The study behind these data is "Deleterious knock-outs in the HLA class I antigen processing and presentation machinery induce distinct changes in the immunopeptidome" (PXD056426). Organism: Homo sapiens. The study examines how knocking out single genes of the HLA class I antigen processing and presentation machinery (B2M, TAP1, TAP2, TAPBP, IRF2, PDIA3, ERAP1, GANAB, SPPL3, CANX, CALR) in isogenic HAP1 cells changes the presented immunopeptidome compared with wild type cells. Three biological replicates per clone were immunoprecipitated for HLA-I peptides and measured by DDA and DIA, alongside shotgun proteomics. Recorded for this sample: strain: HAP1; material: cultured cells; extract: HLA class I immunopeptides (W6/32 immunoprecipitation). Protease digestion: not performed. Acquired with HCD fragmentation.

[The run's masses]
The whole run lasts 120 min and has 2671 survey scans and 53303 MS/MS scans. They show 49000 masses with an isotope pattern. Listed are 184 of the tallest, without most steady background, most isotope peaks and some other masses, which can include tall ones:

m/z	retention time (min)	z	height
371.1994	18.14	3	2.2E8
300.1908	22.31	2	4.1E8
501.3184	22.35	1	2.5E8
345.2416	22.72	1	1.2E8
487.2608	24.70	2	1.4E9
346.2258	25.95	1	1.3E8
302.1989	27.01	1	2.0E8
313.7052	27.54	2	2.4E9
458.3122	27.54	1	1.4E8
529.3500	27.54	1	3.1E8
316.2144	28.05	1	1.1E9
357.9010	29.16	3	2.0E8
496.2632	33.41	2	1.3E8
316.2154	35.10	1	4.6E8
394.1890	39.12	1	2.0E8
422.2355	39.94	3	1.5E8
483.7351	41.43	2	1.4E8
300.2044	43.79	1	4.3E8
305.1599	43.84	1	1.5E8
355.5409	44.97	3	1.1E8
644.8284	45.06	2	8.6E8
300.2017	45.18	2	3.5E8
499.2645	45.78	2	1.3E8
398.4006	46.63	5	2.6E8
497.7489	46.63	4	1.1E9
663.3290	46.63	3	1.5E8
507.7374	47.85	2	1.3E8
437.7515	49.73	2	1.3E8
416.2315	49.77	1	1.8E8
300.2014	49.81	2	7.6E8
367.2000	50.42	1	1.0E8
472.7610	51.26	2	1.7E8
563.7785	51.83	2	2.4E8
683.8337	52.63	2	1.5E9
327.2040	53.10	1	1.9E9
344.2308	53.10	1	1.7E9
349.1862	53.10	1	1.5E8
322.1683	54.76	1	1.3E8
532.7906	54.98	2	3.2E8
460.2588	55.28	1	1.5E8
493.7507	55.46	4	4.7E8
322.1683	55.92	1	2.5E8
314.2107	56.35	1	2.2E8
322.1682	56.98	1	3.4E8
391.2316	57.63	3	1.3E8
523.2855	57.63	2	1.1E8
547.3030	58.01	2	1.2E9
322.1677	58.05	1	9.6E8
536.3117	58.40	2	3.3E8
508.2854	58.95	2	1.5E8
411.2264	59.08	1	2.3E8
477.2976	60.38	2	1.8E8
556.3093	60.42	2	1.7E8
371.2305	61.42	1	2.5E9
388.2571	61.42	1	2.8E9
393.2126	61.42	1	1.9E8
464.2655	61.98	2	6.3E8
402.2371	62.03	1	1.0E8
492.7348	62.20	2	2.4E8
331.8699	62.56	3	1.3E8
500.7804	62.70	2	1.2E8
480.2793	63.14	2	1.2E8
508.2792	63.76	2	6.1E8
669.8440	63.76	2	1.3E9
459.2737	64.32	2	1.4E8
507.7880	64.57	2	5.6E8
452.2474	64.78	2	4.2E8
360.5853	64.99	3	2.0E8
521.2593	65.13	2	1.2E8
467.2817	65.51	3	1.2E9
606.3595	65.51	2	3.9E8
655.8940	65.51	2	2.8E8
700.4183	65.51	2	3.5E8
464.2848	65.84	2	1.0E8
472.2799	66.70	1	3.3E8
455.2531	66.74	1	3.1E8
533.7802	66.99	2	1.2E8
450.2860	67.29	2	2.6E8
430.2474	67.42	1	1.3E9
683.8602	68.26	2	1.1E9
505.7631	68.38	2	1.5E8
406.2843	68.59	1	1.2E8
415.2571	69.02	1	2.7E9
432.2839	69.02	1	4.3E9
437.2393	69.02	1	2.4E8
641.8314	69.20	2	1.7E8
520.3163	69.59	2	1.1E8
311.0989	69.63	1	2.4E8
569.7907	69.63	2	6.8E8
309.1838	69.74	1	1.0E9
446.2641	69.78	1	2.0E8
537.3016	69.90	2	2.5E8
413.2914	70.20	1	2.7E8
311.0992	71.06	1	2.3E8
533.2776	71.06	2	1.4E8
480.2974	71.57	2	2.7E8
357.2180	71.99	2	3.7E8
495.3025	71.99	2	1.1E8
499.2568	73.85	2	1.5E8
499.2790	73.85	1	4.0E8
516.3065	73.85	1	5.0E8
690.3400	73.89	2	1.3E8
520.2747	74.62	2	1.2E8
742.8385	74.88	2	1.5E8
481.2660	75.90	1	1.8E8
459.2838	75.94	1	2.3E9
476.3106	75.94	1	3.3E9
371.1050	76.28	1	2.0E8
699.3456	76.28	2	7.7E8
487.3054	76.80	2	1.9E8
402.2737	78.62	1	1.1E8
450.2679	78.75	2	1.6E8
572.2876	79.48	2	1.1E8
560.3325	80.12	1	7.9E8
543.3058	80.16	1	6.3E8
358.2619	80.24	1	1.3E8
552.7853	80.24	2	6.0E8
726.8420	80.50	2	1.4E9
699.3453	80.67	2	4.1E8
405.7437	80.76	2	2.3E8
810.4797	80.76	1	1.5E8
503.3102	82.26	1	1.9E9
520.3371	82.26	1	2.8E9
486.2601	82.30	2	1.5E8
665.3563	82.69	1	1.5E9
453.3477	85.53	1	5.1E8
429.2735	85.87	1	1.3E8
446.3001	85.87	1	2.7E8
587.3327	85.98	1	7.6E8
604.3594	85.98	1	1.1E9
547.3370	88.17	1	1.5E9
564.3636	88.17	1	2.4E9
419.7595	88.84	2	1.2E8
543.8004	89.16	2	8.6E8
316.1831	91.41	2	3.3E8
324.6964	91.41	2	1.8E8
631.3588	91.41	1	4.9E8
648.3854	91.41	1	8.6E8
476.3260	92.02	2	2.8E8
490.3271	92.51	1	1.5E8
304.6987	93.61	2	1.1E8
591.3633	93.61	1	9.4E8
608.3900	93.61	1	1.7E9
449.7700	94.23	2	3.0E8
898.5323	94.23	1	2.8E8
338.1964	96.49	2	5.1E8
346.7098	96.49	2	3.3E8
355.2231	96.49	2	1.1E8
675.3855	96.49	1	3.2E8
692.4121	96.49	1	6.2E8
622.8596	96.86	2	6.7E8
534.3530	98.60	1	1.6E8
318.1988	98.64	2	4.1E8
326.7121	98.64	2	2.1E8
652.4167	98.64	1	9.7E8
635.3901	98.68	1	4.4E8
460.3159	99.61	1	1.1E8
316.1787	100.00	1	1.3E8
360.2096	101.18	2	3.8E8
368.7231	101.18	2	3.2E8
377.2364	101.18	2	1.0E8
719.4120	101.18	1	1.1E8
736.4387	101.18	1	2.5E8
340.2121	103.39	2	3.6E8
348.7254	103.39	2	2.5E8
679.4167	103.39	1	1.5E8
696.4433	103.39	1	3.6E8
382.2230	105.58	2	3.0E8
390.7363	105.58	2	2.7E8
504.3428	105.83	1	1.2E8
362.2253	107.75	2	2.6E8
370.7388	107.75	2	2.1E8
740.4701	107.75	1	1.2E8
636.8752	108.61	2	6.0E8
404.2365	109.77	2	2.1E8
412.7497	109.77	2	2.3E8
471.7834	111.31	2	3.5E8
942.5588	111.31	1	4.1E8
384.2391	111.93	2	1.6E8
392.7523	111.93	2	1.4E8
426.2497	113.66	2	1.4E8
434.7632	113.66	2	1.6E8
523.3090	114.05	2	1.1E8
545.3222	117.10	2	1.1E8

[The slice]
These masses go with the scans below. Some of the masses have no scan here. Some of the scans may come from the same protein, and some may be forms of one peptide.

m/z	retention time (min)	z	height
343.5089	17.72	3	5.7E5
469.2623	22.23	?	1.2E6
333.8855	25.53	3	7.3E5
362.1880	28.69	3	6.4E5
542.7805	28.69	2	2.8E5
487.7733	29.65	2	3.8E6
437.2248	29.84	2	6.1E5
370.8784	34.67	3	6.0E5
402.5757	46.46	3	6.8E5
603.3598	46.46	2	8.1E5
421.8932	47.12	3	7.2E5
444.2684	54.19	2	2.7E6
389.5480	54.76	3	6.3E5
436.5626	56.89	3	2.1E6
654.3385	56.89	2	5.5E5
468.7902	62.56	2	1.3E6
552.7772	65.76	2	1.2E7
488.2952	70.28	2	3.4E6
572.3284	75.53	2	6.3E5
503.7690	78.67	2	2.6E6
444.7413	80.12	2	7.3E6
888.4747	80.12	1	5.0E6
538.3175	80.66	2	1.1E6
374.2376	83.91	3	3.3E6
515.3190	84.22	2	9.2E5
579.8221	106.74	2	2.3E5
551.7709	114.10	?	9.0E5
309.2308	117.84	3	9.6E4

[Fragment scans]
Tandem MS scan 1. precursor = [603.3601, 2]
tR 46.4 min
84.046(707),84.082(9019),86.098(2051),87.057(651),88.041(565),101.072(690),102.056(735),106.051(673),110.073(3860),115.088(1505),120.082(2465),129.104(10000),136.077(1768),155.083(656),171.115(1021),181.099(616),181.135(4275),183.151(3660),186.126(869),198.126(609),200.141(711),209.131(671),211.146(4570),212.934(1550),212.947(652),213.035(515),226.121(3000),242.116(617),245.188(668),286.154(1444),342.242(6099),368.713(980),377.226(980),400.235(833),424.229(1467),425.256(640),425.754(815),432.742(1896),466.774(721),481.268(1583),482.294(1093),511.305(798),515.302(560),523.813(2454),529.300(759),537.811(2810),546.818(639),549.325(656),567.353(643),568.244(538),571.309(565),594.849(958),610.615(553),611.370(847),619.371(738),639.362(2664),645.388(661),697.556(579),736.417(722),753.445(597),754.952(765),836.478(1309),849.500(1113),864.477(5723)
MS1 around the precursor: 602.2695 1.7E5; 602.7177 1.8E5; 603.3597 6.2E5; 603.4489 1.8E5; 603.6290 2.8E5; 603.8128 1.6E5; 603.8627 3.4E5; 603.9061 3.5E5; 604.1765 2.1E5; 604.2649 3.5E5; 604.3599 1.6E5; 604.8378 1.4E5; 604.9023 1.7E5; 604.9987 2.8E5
Candidates: {"REPKQPQPLL": "secure"}
Source protein: Tensin-3 (TNS3, Q68CZ2)
Fragment matches:
ion	m/z
imm. K-NH3	84.08
y3+	342.24
b7+	864.48
b9++	537.81
b5+	639.36
imm. L/I	86.10
b7++	432.74
b8++	481.27
b7-NH3++	424.23
b2+	286.15
a7+	836.48
b6++	368.71
precursor-NH3++	594.85
a5+	611.37
b4+	511.31
b9-NH3++	529.30
imm. E	102.06
b6+	736.42
imm. E-H2O	84.05
imm. Q	101.07
y2+	245.19
y5+	567.35

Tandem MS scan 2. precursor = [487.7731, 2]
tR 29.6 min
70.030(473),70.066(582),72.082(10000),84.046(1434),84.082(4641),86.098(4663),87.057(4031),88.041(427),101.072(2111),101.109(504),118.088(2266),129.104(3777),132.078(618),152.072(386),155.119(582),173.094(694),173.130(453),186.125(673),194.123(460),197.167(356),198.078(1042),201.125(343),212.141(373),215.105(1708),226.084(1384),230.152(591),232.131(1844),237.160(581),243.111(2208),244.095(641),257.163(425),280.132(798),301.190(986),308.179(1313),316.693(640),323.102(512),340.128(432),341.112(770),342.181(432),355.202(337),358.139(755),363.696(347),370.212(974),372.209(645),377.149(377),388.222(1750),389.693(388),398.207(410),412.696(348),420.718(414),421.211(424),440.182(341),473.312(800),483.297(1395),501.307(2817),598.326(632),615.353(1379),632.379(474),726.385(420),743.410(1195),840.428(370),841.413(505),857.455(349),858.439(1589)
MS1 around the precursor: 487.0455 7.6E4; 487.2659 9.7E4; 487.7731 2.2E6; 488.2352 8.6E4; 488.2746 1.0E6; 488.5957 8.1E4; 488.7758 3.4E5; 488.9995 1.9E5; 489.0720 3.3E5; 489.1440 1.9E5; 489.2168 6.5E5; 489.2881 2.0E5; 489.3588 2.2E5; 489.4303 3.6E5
Candidates: {"KTASINQNV": "secure"}
Source protein: Kinesin-like protein KIF18A (KIF18A, Q8NI77)
Fragment matches:
ion	m/z
imm. V	72.08
imm. L/I	86.10
imm. K-NH3	84.08
imm. N	87.06
b5+	501.31
y1+	118.09
int. NQ	243.11
imm. Q	101.07
y2+	232.13
b4+	388.22
y2-NH3+	215.11
imm. Q-NH3	84.05
b5-H2O+	483.30
b6+	615.35
b6++	308.18
b7+	743.41
b3+	301.19
b4-H2O+	370.21
a5+	473.31
int. TA	173.09
b7++	372.21
b6-NH3+	598.33
b2+	230.15
a1+	101.11
int. SI-CO	173.13
y3-H2O+	342.18
b7-NH3+	726.39
b8-NH3++	420.72
b2-H2O+	212.14
b8-NH3+	840.43
b8+	857.46
b7-NH3++	363.70
int. SI	201.13

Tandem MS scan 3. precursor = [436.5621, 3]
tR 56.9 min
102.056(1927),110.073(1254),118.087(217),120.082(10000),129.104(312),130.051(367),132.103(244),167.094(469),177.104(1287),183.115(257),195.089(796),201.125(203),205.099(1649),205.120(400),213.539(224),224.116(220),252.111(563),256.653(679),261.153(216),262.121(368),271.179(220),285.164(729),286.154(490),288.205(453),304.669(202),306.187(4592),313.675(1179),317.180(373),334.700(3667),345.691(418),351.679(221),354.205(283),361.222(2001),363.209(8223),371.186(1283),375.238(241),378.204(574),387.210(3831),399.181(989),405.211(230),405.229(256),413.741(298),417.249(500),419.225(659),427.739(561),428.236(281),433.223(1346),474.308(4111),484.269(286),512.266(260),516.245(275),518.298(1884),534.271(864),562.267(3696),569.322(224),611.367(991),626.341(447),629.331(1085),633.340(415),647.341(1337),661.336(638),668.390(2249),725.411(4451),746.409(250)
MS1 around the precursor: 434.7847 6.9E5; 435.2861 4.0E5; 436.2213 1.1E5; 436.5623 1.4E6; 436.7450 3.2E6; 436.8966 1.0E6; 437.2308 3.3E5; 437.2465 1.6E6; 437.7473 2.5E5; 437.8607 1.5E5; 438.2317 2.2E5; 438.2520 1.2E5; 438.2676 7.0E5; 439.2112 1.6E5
Candidates: {"REFEVETERL": "secure"}
Source protein: Colorectal mutant cancer protein (MCC, P23508)
Fragment matches:
ion	m/z
imm. F	120.08
b4+	562.27
imm. E	102.06
y4+	518.30
b3+	433.22
y5+	647.34
y5-H2O+	629.33
a4+	534.27
b5+	661.34
y3+	417.25
b2+	286.15
y2+	288.21
a5+	633.34
int. ETER	516.25
a3+	405.23
y6+	746.41
y1+	132.10
y2-NH3+	271.18

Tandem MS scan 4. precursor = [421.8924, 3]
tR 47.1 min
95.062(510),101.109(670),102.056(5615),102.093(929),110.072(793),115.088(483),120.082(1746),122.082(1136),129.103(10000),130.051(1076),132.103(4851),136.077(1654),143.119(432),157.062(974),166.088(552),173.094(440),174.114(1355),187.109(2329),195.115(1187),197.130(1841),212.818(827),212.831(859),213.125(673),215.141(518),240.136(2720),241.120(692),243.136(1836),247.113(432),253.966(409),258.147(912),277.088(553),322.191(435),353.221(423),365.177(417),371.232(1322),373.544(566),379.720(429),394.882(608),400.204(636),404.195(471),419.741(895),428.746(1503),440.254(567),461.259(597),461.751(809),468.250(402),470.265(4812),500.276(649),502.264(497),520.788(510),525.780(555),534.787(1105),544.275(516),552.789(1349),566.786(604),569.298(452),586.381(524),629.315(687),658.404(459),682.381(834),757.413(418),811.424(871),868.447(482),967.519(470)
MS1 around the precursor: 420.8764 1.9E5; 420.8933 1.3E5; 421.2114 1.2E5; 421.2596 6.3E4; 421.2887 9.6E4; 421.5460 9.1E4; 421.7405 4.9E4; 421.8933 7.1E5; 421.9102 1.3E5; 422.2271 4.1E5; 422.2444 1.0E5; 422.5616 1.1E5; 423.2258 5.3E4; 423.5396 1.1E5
Candidates: {"KELEEKVM[Oxidation]EL": "secure"}
Source protein: Protein 4.1 (EPB41, P11171)
Fragment matches:
ion	m/z
imm. E	102.06
y1+	132.10
b2-H2O+	240.14
y2-H2O+	243.14
b7++	428.75
b3+	371.23
b2+	258.15
b7-H2O++	419.74
b2-NH3+	241.12
b5+	629.32
a1+	101.11
b4+	500.28
b9++	566.79
b8++	502.26
b3-H2O+	353.22
b6+	757.41

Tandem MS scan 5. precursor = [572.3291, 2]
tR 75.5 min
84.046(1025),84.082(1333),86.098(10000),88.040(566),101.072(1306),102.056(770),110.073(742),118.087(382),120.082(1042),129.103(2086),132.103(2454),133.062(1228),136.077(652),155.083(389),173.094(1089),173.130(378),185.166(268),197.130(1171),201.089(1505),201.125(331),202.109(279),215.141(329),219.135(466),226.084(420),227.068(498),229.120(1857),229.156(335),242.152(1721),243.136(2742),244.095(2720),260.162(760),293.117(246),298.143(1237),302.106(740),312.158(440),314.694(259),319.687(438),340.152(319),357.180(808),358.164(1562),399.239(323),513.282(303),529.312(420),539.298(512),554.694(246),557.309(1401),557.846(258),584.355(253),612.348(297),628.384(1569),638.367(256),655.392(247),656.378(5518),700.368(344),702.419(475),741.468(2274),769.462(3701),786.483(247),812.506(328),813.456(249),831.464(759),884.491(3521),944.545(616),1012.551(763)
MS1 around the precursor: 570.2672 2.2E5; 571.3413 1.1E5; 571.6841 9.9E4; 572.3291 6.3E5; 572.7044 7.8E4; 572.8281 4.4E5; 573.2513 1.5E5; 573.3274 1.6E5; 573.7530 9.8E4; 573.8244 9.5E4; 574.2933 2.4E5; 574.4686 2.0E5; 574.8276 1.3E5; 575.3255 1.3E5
Candidates: {"REIGTVIDQI": "secure"}
Source protein: Atlastin-2 (ATL2, Q8NHH9)
Fragment matches:
ion	m/z
imm. L/I	86.10
b6+	656.38
b7+	769.46
b8+	884.49
y2-NH3+	243.14
int. DQ	244.10
y1+	132.10
a7+	741.47
int. ID	229.12
y2-H2O+	242.15
a6+	628.38
y3-NH3+	358.16
b5+	557.31
imm. Q	101.07
imm. E-H2O	84.05
y3-H2O+	357.18
imm. E	102.06
b9+	1012.55
y2+	260.16
imm. D	88.04
b5-H2O+	539.30
b6-H2O++	319.69
a5+	529.31
int. TV-CO	173.13
int. TV	201.13
b3+	399.24
b6-H2O+	638.37

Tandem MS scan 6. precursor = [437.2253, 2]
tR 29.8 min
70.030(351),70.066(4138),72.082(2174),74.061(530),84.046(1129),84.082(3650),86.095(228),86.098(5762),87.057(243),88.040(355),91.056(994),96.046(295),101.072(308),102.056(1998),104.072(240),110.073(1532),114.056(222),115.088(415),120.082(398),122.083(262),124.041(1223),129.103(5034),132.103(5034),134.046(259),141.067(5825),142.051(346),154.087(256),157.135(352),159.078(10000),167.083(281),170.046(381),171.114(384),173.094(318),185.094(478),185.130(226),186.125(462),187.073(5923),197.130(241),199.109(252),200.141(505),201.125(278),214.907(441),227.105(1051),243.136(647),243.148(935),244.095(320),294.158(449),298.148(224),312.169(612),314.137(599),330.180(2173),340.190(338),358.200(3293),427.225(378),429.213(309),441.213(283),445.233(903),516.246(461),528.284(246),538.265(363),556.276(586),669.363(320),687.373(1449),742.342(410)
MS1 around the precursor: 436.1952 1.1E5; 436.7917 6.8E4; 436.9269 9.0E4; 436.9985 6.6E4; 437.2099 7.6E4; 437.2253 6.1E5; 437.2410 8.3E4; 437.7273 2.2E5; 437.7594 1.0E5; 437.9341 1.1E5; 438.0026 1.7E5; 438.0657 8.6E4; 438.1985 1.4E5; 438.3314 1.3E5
Candidates: {"GEGGKSPEL": "secure"}
Source protein: Calcium/calmodulin-dependent protein kinase kinase 1 (CAMKK1, Q8N5S9)
Fragment matches:
ion	m/z
a2+	159.08
b2+	187.07
imm. L/I	86.10
y1+	132.10
imm. P	70.07
imm. K-NH3	84.08
y3+	358.20
int. GGKS	330.18
imm. E	102.06
y7+	687.37
imm. E-H2O	84.05
int. PE	227.11
int. GGK	243.15
y4+	445.23
y2-H2O+	243.14
int. SPE	314.14
int. SP	185.09
int. GK	186.13
b6+	516.25
b8+	742.34
y4-H2O+	427.23
y3-H2O+	340.19
b3+	244.10
y7-H2O+	669.36
b5+	429.21
int. SP-H2O	167.08
int. PE-CO	199.11
b7-H2O++	298.15

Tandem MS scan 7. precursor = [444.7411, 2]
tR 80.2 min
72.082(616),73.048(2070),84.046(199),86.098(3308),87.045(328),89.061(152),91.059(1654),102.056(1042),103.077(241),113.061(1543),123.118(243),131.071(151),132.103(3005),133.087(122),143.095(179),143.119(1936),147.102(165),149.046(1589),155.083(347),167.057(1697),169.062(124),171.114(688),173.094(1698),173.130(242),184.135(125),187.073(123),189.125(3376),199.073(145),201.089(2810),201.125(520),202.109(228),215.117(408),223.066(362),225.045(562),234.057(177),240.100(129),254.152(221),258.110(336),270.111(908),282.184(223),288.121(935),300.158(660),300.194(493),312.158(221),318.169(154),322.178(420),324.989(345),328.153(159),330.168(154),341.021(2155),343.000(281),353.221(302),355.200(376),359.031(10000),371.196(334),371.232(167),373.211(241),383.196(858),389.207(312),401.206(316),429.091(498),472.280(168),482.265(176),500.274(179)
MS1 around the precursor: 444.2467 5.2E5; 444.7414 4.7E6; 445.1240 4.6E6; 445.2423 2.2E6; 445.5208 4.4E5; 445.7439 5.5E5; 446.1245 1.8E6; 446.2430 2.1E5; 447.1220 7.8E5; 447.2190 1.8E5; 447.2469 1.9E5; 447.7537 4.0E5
Candidates: {"AESLVAEGL": "secure"}
Source protein: Staphylococcal nuclease domain-containing protein 1 (SND1, Q7KZF4)
Fragment matches:
ion	m/z
y2+	189.13
imm. L/I	86.10
y1+	132.10
b2+	201.09
a2+	173.09
imm. E	102.06
b3+	288.12
b3-H2O+	270.11
b4-H2O+	383.20
y2-H2O+	171.11
y3-H2O+	300.16
imm. V	72.08
int. SLV	300.19
int. AEG	258.11
y4-H2O+	371.20
b4+	401.21
y4+	389.21
a4+	373.21
int. SLV-H2O	282.18
int. ESL-H2O	312.16
imm. E-H2O	84.05
b5+	500.27
b5-H2O+	482.27
a5+	472.28
int. SLVA	371.23
y3+	318.17
int. ESL	330.17
int. AEG-H2O	240.10

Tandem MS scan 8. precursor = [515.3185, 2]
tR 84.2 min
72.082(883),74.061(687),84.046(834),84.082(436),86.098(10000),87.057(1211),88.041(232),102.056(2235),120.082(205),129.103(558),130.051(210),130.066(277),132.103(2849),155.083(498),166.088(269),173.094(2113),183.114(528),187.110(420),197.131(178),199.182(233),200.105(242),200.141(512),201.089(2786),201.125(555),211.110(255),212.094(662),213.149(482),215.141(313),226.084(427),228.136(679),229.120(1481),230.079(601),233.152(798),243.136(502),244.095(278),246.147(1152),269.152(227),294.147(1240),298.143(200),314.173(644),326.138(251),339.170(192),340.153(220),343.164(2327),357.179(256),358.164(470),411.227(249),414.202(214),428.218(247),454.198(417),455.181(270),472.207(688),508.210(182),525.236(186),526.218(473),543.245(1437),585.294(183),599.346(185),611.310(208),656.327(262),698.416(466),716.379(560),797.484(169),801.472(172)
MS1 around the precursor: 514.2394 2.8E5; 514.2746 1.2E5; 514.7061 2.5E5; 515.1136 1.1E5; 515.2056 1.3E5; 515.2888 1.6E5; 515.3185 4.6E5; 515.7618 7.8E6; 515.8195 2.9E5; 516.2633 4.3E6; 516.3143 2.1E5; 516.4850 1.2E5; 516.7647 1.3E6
Candidates: {"EIKEVVVTL": "secure"}
Source protein: Intermembrane lipid transfer protein VPS13C (VPS13C, Q709C8)
Fragment matches:
ion	m/z
imm. L/I	86.10
y1+	132.10
a1+	102.06
imm. V	72.08
imm. E-H2O	84.05
y2+	233.15
imm. T	74.06
b2+	243.14
b6+	698.42
imm. K-NH3	84.08
a2+	215.14
b5+	599.35
b7+	797.48

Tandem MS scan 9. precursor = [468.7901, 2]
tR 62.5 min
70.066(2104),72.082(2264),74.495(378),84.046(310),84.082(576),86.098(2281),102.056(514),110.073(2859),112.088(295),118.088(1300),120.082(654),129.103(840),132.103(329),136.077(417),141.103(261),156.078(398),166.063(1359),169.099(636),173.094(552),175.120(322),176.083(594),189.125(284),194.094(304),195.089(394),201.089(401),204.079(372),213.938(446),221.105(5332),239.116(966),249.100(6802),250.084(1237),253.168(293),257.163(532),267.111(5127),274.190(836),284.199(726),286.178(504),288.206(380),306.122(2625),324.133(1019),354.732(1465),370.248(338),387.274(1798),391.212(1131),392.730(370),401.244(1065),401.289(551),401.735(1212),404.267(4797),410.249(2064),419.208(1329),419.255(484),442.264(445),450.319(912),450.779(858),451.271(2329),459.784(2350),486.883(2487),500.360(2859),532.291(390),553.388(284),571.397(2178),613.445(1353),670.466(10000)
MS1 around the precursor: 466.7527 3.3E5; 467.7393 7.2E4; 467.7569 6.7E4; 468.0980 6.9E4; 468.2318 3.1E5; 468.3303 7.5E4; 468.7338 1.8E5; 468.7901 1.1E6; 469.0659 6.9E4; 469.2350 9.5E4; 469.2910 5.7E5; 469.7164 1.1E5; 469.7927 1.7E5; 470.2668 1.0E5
Candidates: {"EHGLIIRV": "secure"}
Source protein: Nardilysin (NRDC, O43847)
Fragment matches:
ion	m/z
y6+	670.47
b2-H2O+	249.10
b2+	267.11
y7++	404.27
imm. H	110.07
y4+	500.36
b3-H2O+	306.12
precursor-H2O++	459.78
imm. L/I	86.10
imm. V	72.08
b7++	410.25
y3+	387.27
y5+	613.45
b4-H2O+	419.21
y1+	118.09
b7-NH3++	401.74
b7-H2O++	401.24
b3+	324.13
a2+	239.12
y2+	274.19
int. GLI	284.20
y2-NH3+	257.16
a1+	102.06
int. HG	195.09
b5-H2O+	532.29
y3-NH3+	370.25
imm. E-H2O	84.05
imm. R-NH3	112.09

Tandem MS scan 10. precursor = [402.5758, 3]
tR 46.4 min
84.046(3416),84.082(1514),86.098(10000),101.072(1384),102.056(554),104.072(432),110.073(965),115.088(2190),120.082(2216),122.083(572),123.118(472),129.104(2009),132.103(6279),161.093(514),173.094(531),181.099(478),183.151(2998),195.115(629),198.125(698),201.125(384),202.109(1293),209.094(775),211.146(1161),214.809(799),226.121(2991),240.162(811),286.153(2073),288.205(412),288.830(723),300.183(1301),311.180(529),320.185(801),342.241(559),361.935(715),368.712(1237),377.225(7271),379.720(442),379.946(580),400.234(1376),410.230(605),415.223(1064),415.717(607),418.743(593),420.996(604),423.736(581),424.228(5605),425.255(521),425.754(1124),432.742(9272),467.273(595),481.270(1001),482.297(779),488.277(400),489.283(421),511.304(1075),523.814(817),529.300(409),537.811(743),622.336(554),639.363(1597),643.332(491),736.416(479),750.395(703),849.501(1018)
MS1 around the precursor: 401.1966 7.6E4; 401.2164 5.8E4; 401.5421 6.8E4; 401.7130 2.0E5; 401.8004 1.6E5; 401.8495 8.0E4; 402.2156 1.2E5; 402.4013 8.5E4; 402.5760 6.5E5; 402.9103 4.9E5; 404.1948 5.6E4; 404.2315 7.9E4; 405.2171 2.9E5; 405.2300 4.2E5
Same neutral mass as scan 1, in a different charge state and at about the same time. The peaks in common include that scan's b4+, b5+, b6+, b6++, b7++, b8++, b9++ and y3+.
Candidates: {"REPKQPQPLL": "secure"}
Source protein: Tensin-3 (TNS3, Q68CZ2)
Fragment matches:
ion	m/z
imm. L/I	86.10
b7++	432.74
y1+	132.10
b7-NH3++	424.23
imm. E-H2O	84.05
int. PL-CO	183.15
int. QP	226.12
b2+	286.15
b5+	639.36
imm. K-NH3	84.08
imm. Q	101.07
b6++	368.71
int. PL	211.15
b4+	511.30
b8++	481.27
b5++	320.19
b9++	537.81
int. QP-CO	198.13
b7-H2O++	423.74
y3+	342.24
imm. E	102.06
b5-NH3+	622.34
b5-H2O++	311.18
b6+	736.42
b9-NH3++	529.30

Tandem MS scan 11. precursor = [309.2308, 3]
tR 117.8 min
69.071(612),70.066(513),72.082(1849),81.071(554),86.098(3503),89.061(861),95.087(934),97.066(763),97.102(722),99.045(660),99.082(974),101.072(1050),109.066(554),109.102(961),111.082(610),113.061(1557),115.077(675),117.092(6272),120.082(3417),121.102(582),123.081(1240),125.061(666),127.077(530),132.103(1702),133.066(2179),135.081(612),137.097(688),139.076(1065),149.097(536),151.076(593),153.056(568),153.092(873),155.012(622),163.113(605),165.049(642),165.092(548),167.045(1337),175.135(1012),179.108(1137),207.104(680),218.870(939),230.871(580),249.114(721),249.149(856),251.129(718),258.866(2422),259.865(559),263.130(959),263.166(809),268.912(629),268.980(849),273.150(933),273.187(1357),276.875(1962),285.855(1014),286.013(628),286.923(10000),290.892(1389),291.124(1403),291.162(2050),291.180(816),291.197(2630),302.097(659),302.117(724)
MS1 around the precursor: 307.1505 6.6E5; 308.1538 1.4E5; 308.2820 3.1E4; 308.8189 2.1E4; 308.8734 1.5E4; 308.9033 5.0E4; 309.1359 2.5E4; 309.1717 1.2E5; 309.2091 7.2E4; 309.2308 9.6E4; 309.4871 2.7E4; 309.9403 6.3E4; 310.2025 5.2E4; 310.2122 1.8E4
Candidates: unidentified

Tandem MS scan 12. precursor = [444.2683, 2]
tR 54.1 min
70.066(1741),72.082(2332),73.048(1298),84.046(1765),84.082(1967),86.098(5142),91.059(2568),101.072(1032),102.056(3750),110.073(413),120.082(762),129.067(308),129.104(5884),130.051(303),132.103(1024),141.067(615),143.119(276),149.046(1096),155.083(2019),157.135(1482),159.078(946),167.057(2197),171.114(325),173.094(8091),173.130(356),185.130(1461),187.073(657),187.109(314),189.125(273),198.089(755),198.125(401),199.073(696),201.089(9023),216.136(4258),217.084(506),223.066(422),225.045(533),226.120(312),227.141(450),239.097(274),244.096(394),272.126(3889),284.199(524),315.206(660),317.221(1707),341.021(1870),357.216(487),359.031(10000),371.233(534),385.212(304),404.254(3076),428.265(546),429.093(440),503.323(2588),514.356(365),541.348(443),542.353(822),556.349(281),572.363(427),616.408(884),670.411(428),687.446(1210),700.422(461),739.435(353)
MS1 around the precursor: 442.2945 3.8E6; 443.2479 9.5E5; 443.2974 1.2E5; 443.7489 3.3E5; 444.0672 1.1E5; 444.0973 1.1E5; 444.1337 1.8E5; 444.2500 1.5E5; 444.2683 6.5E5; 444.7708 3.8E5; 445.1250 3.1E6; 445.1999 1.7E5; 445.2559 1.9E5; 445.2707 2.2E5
Candidates: {"AEALVSKGL": "secure"}
Source protein: Staphylococcal nuclease domain-containing protein 1 (SND1, Q7KZF4)
Fragment matches:
ion	m/z
b2+	201.09
a2+	173.09
imm. L/I	86.10
b3+	272.13
imm. E	102.06
y4+	404.25
y5+	503.32
imm. V	72.08
imm. K-NH3	84.08
imm. E-H2O	84.05
y3+	317.22
y7+	687.45
y1+	132.10
y6+	616.41
int. VSK	315.21
int. ALVS	371.23
int. ALV	284.20
a4+	357.22
y2-H2O+	171.11
b4+	385.21
y2+	189.13

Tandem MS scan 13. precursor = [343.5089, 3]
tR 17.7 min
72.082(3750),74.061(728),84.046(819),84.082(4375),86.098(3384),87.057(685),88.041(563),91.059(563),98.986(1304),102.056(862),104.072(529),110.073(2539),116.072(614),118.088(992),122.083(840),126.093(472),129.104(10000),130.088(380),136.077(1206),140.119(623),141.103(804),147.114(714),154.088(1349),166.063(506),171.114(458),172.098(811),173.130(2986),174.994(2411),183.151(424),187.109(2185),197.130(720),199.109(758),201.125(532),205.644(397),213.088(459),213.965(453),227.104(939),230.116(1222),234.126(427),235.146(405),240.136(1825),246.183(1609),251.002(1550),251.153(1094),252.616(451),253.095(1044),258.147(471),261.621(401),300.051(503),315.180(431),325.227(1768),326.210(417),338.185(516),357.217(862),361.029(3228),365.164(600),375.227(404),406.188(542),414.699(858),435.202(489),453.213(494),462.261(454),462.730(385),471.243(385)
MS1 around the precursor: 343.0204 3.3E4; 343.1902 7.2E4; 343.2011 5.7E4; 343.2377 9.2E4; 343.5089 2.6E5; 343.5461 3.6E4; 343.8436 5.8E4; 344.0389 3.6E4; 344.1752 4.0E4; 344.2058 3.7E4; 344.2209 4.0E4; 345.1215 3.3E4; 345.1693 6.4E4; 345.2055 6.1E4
Candidates: {"SLHDNSEKV": "secure"}
Source protein: Condensin-2 complex subunit G2 (NCAPG2, Q86XI2)
Fragment matches:
ion	m/z
imm. K-NH3	84.08
imm. V	72.08
imm. L/I	86.10
a2+	173.13
imm. H	110.07
y2+	246.18
y1+	118.09
imm. E	102.06
y3-H2O+	357.22
y7++	414.70
imm. E-H2O	84.05
imm. N	87.06
imm. D	88.04
y7-NH3++	406.19
b2+	201.13
b3+	338.19
b4+	453.21
b4-H2O+	435.20
y4+	462.26
y3+	375.23
y8++	471.24
y8-NH3++	462.73

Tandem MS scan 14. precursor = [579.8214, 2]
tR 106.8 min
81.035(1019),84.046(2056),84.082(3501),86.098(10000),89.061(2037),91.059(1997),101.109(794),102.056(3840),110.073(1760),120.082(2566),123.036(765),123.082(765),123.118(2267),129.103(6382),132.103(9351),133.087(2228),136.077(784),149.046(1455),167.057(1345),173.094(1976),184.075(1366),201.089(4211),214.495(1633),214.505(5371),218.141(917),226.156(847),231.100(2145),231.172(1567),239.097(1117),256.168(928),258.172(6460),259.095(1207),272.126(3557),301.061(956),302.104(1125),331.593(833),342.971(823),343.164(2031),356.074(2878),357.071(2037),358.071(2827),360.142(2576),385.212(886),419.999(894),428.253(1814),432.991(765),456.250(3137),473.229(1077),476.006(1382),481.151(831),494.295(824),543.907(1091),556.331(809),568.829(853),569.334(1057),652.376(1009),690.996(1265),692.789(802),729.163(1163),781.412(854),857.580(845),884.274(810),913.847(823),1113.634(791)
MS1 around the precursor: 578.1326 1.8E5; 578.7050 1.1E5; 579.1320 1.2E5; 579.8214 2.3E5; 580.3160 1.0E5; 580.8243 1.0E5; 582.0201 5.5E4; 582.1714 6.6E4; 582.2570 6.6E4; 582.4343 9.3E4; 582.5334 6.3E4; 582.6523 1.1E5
Candidates: {"AEAALLTEEVL": "secure"}
Source protein: A-kinase anchor protein 12 (AKAP12, Q02952)
Fragment matches:
ion	m/z
imm. L/I	86.10
y1+	132.10
b2+	201.09
imm. E	102.06
b3+	272.13
b5+	456.25
int. TEE	360.14
imm. E-H2O	84.05
b4+	343.16
a2+	173.09
a5+	428.25
y2+	231.17
int. LTEE	473.23
b6+	569.33
b7-H2O+	652.38
int. AAL	256.17
int. EAAL	385.21
b8-H2O+	781.41

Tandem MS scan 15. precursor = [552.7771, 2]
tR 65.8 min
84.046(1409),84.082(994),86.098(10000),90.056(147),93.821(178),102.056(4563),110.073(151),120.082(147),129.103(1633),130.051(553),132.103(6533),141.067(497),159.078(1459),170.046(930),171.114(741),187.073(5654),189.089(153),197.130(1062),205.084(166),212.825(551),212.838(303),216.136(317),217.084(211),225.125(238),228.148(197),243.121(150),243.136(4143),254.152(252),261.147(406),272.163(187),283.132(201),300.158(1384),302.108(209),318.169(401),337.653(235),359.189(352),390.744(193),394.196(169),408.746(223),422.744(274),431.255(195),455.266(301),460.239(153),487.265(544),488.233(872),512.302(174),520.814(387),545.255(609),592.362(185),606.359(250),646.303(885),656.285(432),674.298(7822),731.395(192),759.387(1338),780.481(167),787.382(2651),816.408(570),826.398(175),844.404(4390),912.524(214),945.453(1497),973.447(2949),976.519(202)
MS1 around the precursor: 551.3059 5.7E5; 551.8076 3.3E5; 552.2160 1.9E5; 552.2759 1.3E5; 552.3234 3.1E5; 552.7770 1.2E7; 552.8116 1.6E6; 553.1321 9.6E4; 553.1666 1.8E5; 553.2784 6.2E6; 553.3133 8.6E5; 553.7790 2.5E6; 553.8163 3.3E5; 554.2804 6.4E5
Candidates: {"RAMEGELGEL": "secure"}
Source protein: Vacuolar ATPase assembly protein VMA12 (VMA12, Q8N511)
Fragment matches:
ion	m/z
imm. L/I	86.10
b6+	674.30
y1+	132.10
int. EG	187.07
imm. E	102.06
b8+	844.40
y2-H2O+	243.14
b9+	973.45
b7+	787.38
a9+	945.45
int. EG-CO	159.08
imm. E-H2O	84.05
y3-H2O+	300.16
a7+	759.39
a6+	646.30
b4+	488.23
int. LG	171.11
b5+	545.26
a8+	816.41
b6-H2O+	656.29
y2+	261.15
y3+	318.17
b3+	359.19
b6++	337.65
b2+	228.15
y4+	431.26
b8-H2O+	826.40
b7++	394.20
a4+	460.24

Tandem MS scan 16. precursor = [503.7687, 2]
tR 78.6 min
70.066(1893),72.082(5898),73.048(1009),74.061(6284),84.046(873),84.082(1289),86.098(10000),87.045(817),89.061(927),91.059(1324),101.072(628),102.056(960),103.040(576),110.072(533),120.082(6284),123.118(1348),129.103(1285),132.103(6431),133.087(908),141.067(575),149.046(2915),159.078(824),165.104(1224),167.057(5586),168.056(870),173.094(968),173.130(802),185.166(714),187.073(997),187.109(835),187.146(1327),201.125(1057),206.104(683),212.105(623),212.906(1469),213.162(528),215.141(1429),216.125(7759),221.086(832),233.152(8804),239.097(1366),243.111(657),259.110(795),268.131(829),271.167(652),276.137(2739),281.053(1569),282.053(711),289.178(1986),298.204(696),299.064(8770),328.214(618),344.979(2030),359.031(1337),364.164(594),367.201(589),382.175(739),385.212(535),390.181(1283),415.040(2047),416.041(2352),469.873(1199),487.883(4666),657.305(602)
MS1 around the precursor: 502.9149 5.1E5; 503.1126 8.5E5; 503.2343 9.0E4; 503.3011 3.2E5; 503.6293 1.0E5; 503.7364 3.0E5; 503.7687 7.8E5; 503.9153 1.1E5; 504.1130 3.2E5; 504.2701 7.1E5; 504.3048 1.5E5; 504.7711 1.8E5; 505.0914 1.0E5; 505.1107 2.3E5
Candidates: {"FQNPSTVTL": "secure"}
Source protein: Kinesin-like protein KIF18A (KIF18A, Q8NI77)
Fragment matches:
ion	m/z
imm. L/I	86.10
y2+	233.15
y1+	132.10
imm. T	74.06
imm. F	120.08
imm. V	72.08
b2+	276.14
imm. P	70.07
y2-H2O+	215.14
b3+	390.18
imm. Q-NH3	84.05
b2-NH3+	259.11
imm. Q	101.07
b6-H2O+	657.31
int. PSTV	385.21

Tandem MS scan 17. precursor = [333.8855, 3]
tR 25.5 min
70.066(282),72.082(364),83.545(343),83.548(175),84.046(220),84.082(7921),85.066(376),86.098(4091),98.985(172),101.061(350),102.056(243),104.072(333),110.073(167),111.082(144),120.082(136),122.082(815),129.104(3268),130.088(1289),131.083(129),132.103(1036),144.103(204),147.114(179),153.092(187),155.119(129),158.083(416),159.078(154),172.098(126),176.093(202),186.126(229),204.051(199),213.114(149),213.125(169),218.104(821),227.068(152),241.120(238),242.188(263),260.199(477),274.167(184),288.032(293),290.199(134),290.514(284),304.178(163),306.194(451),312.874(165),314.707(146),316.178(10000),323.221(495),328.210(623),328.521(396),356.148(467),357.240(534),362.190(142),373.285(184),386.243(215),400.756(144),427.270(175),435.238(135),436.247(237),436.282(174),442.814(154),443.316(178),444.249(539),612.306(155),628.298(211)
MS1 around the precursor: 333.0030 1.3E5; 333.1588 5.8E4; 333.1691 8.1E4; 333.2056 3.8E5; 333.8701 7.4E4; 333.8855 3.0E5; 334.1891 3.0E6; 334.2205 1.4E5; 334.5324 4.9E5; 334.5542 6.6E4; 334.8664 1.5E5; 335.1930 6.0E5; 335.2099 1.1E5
Candidates: {"KASPKRLSL": "probable"}
Source protein: Protein MTSS 2 (MTSS2, Q765P7)
Fragment matches:
ion	m/z
imm. K-NH3	84.08
imm. L/I	86.10
y1+	132.10
precursor-NH3+++	328.21
y6++	357.24
imm. P	70.07
y8-H2O++	427.27
y8++	436.28
y7++	400.76

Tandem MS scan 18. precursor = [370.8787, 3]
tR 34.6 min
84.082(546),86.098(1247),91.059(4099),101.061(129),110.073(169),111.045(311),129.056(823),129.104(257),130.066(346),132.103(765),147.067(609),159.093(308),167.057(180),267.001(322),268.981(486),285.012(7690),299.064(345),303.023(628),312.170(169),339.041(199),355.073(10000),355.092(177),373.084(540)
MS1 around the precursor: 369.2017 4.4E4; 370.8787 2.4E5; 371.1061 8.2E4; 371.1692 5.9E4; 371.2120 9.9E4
Candidates: {"KEHQKAWAL": "uncertain"}
Source protein: Cell division cycle protein 20 homolog (CDC20, Q12834), if the peptide is right
Fragment matches:
ion	m/z
imm. L/I	86.10
y1+	132.10
imm. K-NH3	84.08
imm. W	159.09
imm. H	110.07

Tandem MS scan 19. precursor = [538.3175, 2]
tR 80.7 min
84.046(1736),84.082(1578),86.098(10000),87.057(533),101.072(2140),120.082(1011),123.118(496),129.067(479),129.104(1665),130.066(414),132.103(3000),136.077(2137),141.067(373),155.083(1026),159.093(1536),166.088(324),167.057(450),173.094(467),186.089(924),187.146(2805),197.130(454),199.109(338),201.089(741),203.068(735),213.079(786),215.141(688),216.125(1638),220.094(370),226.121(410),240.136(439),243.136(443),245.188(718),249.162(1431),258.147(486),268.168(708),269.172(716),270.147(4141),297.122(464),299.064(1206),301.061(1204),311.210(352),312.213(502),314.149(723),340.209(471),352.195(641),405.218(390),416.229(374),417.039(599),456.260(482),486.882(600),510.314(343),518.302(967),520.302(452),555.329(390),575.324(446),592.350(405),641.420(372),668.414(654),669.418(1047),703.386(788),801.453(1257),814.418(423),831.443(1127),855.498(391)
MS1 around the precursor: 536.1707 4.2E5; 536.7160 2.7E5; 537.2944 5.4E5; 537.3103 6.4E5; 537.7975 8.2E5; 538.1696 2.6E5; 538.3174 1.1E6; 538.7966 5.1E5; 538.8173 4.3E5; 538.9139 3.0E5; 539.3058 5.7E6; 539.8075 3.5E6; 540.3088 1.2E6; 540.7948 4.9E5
Candidates: {"KEFIGQQLI": "secure"}
Source protein: Condensin complex subunit 3 (NCAPG, Q9BPX3)
Fragment matches:
ion	m/z
imm. L/I	86.10
y1+	132.10
imm. Q	101.07
imm. E-H2O	84.05
imm. K-NH3	84.08
y7-NH3+	801.45
b7+	831.44
imm. F	120.08
b4+	518.30
b6+	703.39
int. GQQ	314.15
y2+	245.19
b6++	352.20
b2+	258.15
b5+	575.32
b2-H2O+	240.14
b7-NH3+	814.42
b3+	405.22
b7++	416.23

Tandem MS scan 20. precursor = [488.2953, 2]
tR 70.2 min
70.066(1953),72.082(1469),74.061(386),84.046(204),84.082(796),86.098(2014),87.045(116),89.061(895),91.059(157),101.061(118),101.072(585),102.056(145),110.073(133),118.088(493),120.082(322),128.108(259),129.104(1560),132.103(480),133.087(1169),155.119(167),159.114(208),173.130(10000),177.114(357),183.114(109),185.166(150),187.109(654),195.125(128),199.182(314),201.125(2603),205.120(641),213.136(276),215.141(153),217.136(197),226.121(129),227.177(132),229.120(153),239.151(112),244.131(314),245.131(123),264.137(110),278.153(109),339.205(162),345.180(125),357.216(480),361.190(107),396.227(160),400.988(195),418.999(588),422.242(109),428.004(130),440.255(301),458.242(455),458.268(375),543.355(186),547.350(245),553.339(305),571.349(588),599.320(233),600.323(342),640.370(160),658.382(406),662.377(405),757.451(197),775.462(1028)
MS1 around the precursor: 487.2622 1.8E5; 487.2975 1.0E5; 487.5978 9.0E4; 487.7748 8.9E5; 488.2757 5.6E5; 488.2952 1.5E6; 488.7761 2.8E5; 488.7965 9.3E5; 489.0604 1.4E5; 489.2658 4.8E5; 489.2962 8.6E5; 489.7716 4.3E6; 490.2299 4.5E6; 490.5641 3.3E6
Candidates: {"TVLDKTLSV": "secure"}
Source protein: Condensin-2 complex subunit G2 (NCAPG2, Q86XI2)
Fragment matches:
ion	m/z
a2+	173.13
b2+	201.13
imm. L/I	86.10
imm. V	72.08
y7+	775.46
imm. K-NH3	84.08
y2-H2O+	187.11
y2+	205.12
y1+	118.09
int. LDK	357.22
b6+	658.38
y6+	662.38
a1+	74.06
int. LDKT	458.27
int. DK	244.13
y5+	547.35
y7-H2O+	757.45
b6-H2O+	640.37
int. TL	215.14
int. LD	229.12
int. DKT	345.18
int. DK isotope	245.13
b2-H2O+	183.11

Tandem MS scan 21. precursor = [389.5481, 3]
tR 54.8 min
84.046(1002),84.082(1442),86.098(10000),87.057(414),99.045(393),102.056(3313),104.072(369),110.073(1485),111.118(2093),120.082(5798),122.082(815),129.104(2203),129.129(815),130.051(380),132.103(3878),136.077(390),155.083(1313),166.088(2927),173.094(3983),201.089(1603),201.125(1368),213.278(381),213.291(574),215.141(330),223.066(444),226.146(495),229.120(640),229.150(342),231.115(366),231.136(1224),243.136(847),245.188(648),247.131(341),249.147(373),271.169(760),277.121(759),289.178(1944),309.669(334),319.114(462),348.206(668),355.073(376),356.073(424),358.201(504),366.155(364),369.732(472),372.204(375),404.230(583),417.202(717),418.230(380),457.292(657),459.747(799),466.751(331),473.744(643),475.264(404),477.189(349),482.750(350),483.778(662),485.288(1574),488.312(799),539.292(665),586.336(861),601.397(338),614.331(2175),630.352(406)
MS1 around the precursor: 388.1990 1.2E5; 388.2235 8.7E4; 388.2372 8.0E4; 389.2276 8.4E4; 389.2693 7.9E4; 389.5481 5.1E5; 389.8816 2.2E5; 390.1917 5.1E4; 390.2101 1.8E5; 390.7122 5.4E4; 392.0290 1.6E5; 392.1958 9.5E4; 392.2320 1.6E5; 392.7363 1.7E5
Candidates: {"AENNHIKDLL": "secure"}
Source protein: Phosphorylase b kinase regulatory subunit alpha, liver isoform (PHKA2, P46019)
Fragment matches:
ion	m/z
imm. L/I	86.10
a2+	173.09
y1+	132.10
imm. E	102.06
b2+	201.09
imm. H	110.07
imm. K-NH3	84.08
imm. E-H2O	84.05
y4+	488.31
y9-H2O++	539.29
y8++	483.78
y2+	245.19
y6++	369.73
imm. N	87.06
y8-NH3++	475.26
int. NNH	366.16
y5+	601.40

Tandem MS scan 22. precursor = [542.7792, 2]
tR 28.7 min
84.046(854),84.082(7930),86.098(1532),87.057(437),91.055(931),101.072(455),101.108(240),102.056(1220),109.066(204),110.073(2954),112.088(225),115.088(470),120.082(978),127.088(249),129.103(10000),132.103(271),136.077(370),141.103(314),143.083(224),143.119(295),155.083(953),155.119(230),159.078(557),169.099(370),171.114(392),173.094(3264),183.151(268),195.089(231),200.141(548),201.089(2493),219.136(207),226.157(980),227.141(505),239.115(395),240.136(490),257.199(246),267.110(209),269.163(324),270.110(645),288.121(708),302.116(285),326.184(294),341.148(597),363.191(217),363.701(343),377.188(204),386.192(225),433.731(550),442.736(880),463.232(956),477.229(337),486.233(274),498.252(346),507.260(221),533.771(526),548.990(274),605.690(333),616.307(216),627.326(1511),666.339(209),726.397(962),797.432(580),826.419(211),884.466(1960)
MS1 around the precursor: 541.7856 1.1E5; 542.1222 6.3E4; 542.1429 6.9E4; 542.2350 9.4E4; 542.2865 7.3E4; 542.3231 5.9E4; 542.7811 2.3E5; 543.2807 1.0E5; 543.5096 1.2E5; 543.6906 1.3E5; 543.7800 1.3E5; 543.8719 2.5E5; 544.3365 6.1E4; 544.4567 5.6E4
Candidates: {"AESAVSRDHL": "secure"}
Source protein: Protein-lysine N-methyltransferase SMYD4 (SMYD4, Q8IYR2)
Fragment matches:
ion	m/z
a2+	173.09
imm. H	110.07
b2+	201.09
y8+	884.47
imm. L/I	86.10
y5+	627.33
imm. E	102.06
y6+	726.40
y8++	442.74
imm. E-H2O	84.05
b3+	288.12
b3-H2O+	270.11
b4-H2O+	341.15
y7+	797.43
y8-H2O++	433.73
precursor-H2O++	533.77
y9-H2O++	498.25
y6++	363.70
b9++	477.23
y2+	269.16
y1+	132.10
imm. R-NH3	112.09
y9++	507.26

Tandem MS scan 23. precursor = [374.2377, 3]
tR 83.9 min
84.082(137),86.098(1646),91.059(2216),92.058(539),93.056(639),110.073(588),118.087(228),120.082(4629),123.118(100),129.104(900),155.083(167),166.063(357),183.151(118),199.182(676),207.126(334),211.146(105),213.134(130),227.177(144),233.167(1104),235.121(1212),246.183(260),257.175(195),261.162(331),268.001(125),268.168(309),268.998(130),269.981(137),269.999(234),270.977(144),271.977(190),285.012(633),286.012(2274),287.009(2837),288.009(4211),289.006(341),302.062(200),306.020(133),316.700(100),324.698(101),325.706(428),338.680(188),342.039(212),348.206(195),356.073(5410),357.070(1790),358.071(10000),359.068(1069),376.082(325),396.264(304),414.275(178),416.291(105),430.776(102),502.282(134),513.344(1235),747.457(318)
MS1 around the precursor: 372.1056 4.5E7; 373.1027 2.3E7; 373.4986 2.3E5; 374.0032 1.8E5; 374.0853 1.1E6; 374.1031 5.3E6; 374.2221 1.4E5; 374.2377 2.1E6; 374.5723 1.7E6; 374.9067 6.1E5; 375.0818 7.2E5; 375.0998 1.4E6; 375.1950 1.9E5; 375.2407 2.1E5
Candidates: {"FLLPHPGLKV": "secure"}
Source protein: Atlastin-2 (ATL2, Q8NHH9) (or a close relative)
Fragment matches:
ion	m/z
imm. F	120.08
imm. L/I	86.10
y5+	513.34
a2+	233.17
imm. H	110.07
y6++	325.71
b2+	261.16
y7+	747.46
int. PGL	268.17
int. PGLK	396.26
y2+	246.18
y1+	118.09
int. LPH	348.21
y5++	257.18
imm. K-NH3	84.08
int. PHPGL	502.28
y4+	416.29
y8++	430.78

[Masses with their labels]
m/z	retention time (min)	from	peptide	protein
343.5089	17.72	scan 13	SLHDNSEKV	NCAPG2
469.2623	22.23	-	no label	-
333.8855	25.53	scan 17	KASPKRLSL	MTSS2
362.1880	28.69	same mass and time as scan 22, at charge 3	AESAVSRDHL	SMYD4
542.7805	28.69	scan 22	AESAVSRDHL	SMYD4
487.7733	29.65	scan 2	KTASINQNV	KIF18A
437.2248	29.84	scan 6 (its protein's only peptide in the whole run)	GEGGKSPEL	CAMKK1 (rests on one peptide)
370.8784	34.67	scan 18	KEHQKAWAL (uncertain)	CDC20, if the peptide is right
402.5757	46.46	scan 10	REPKQPQPLL	TNS3
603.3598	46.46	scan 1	REPKQPQPLL	TNS3
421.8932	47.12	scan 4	KELEEKVM[Oxidation]EL	EPB41
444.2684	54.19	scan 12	AEALVSKGL	SND1
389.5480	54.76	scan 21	AENNHIKDLL	PHKA2
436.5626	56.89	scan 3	REFEVETERL	MCC
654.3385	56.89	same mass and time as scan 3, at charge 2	REFEVETERL	MCC
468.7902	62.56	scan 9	EHGLIIRV	NRDC
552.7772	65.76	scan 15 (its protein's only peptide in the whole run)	RAMEGELGEL	VMA12 (rests on one peptide)
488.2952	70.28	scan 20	TVLDKTLSV	NCAPG2
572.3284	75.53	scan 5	REIGTVIDQI	ATL2
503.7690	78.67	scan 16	FQNPSTVTL	KIF18A
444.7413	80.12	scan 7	AESLVAEGL	SND1
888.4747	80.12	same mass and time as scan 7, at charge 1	AESLVAEGL	SND1
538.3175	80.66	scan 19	KEFIGQQLI	NCAPG
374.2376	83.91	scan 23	FLLPHPGLKV	ATL2 (or a close relative)
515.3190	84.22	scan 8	EIKEVVVTL	VPS13C
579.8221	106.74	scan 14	AEAALLTEEVL	AKAP12
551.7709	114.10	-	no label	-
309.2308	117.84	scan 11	no label	-

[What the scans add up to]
- Scans 2 and 16: 2 peptides of Kinesin-like protein KIF18A (KIF18A, Q8NI77). These scans cover residues 241-249 and 714-722 of its 898 residues.
- Scans 5 and 23: 2 peptides of Atlastin-2 (ATL2, Q8NHH9). These scans cover residues 294-303 and 528-537 of its 583 residues. 1 of the peptides could also come from a close relative.
- Scans 7 and 12: 2 peptides of Staphylococcal nuclease domain-containing protein 1 (SND1, Q7KZF4). These scans cover residues 124-132 and 451-459 of its 910 residues.
- Scans 13 and 20: 2 peptides of Condensin-2 complex subunit G2 (NCAPG2, Q86XI2). These scans cover residues 467-475 and 605-613 of its 1143 residues.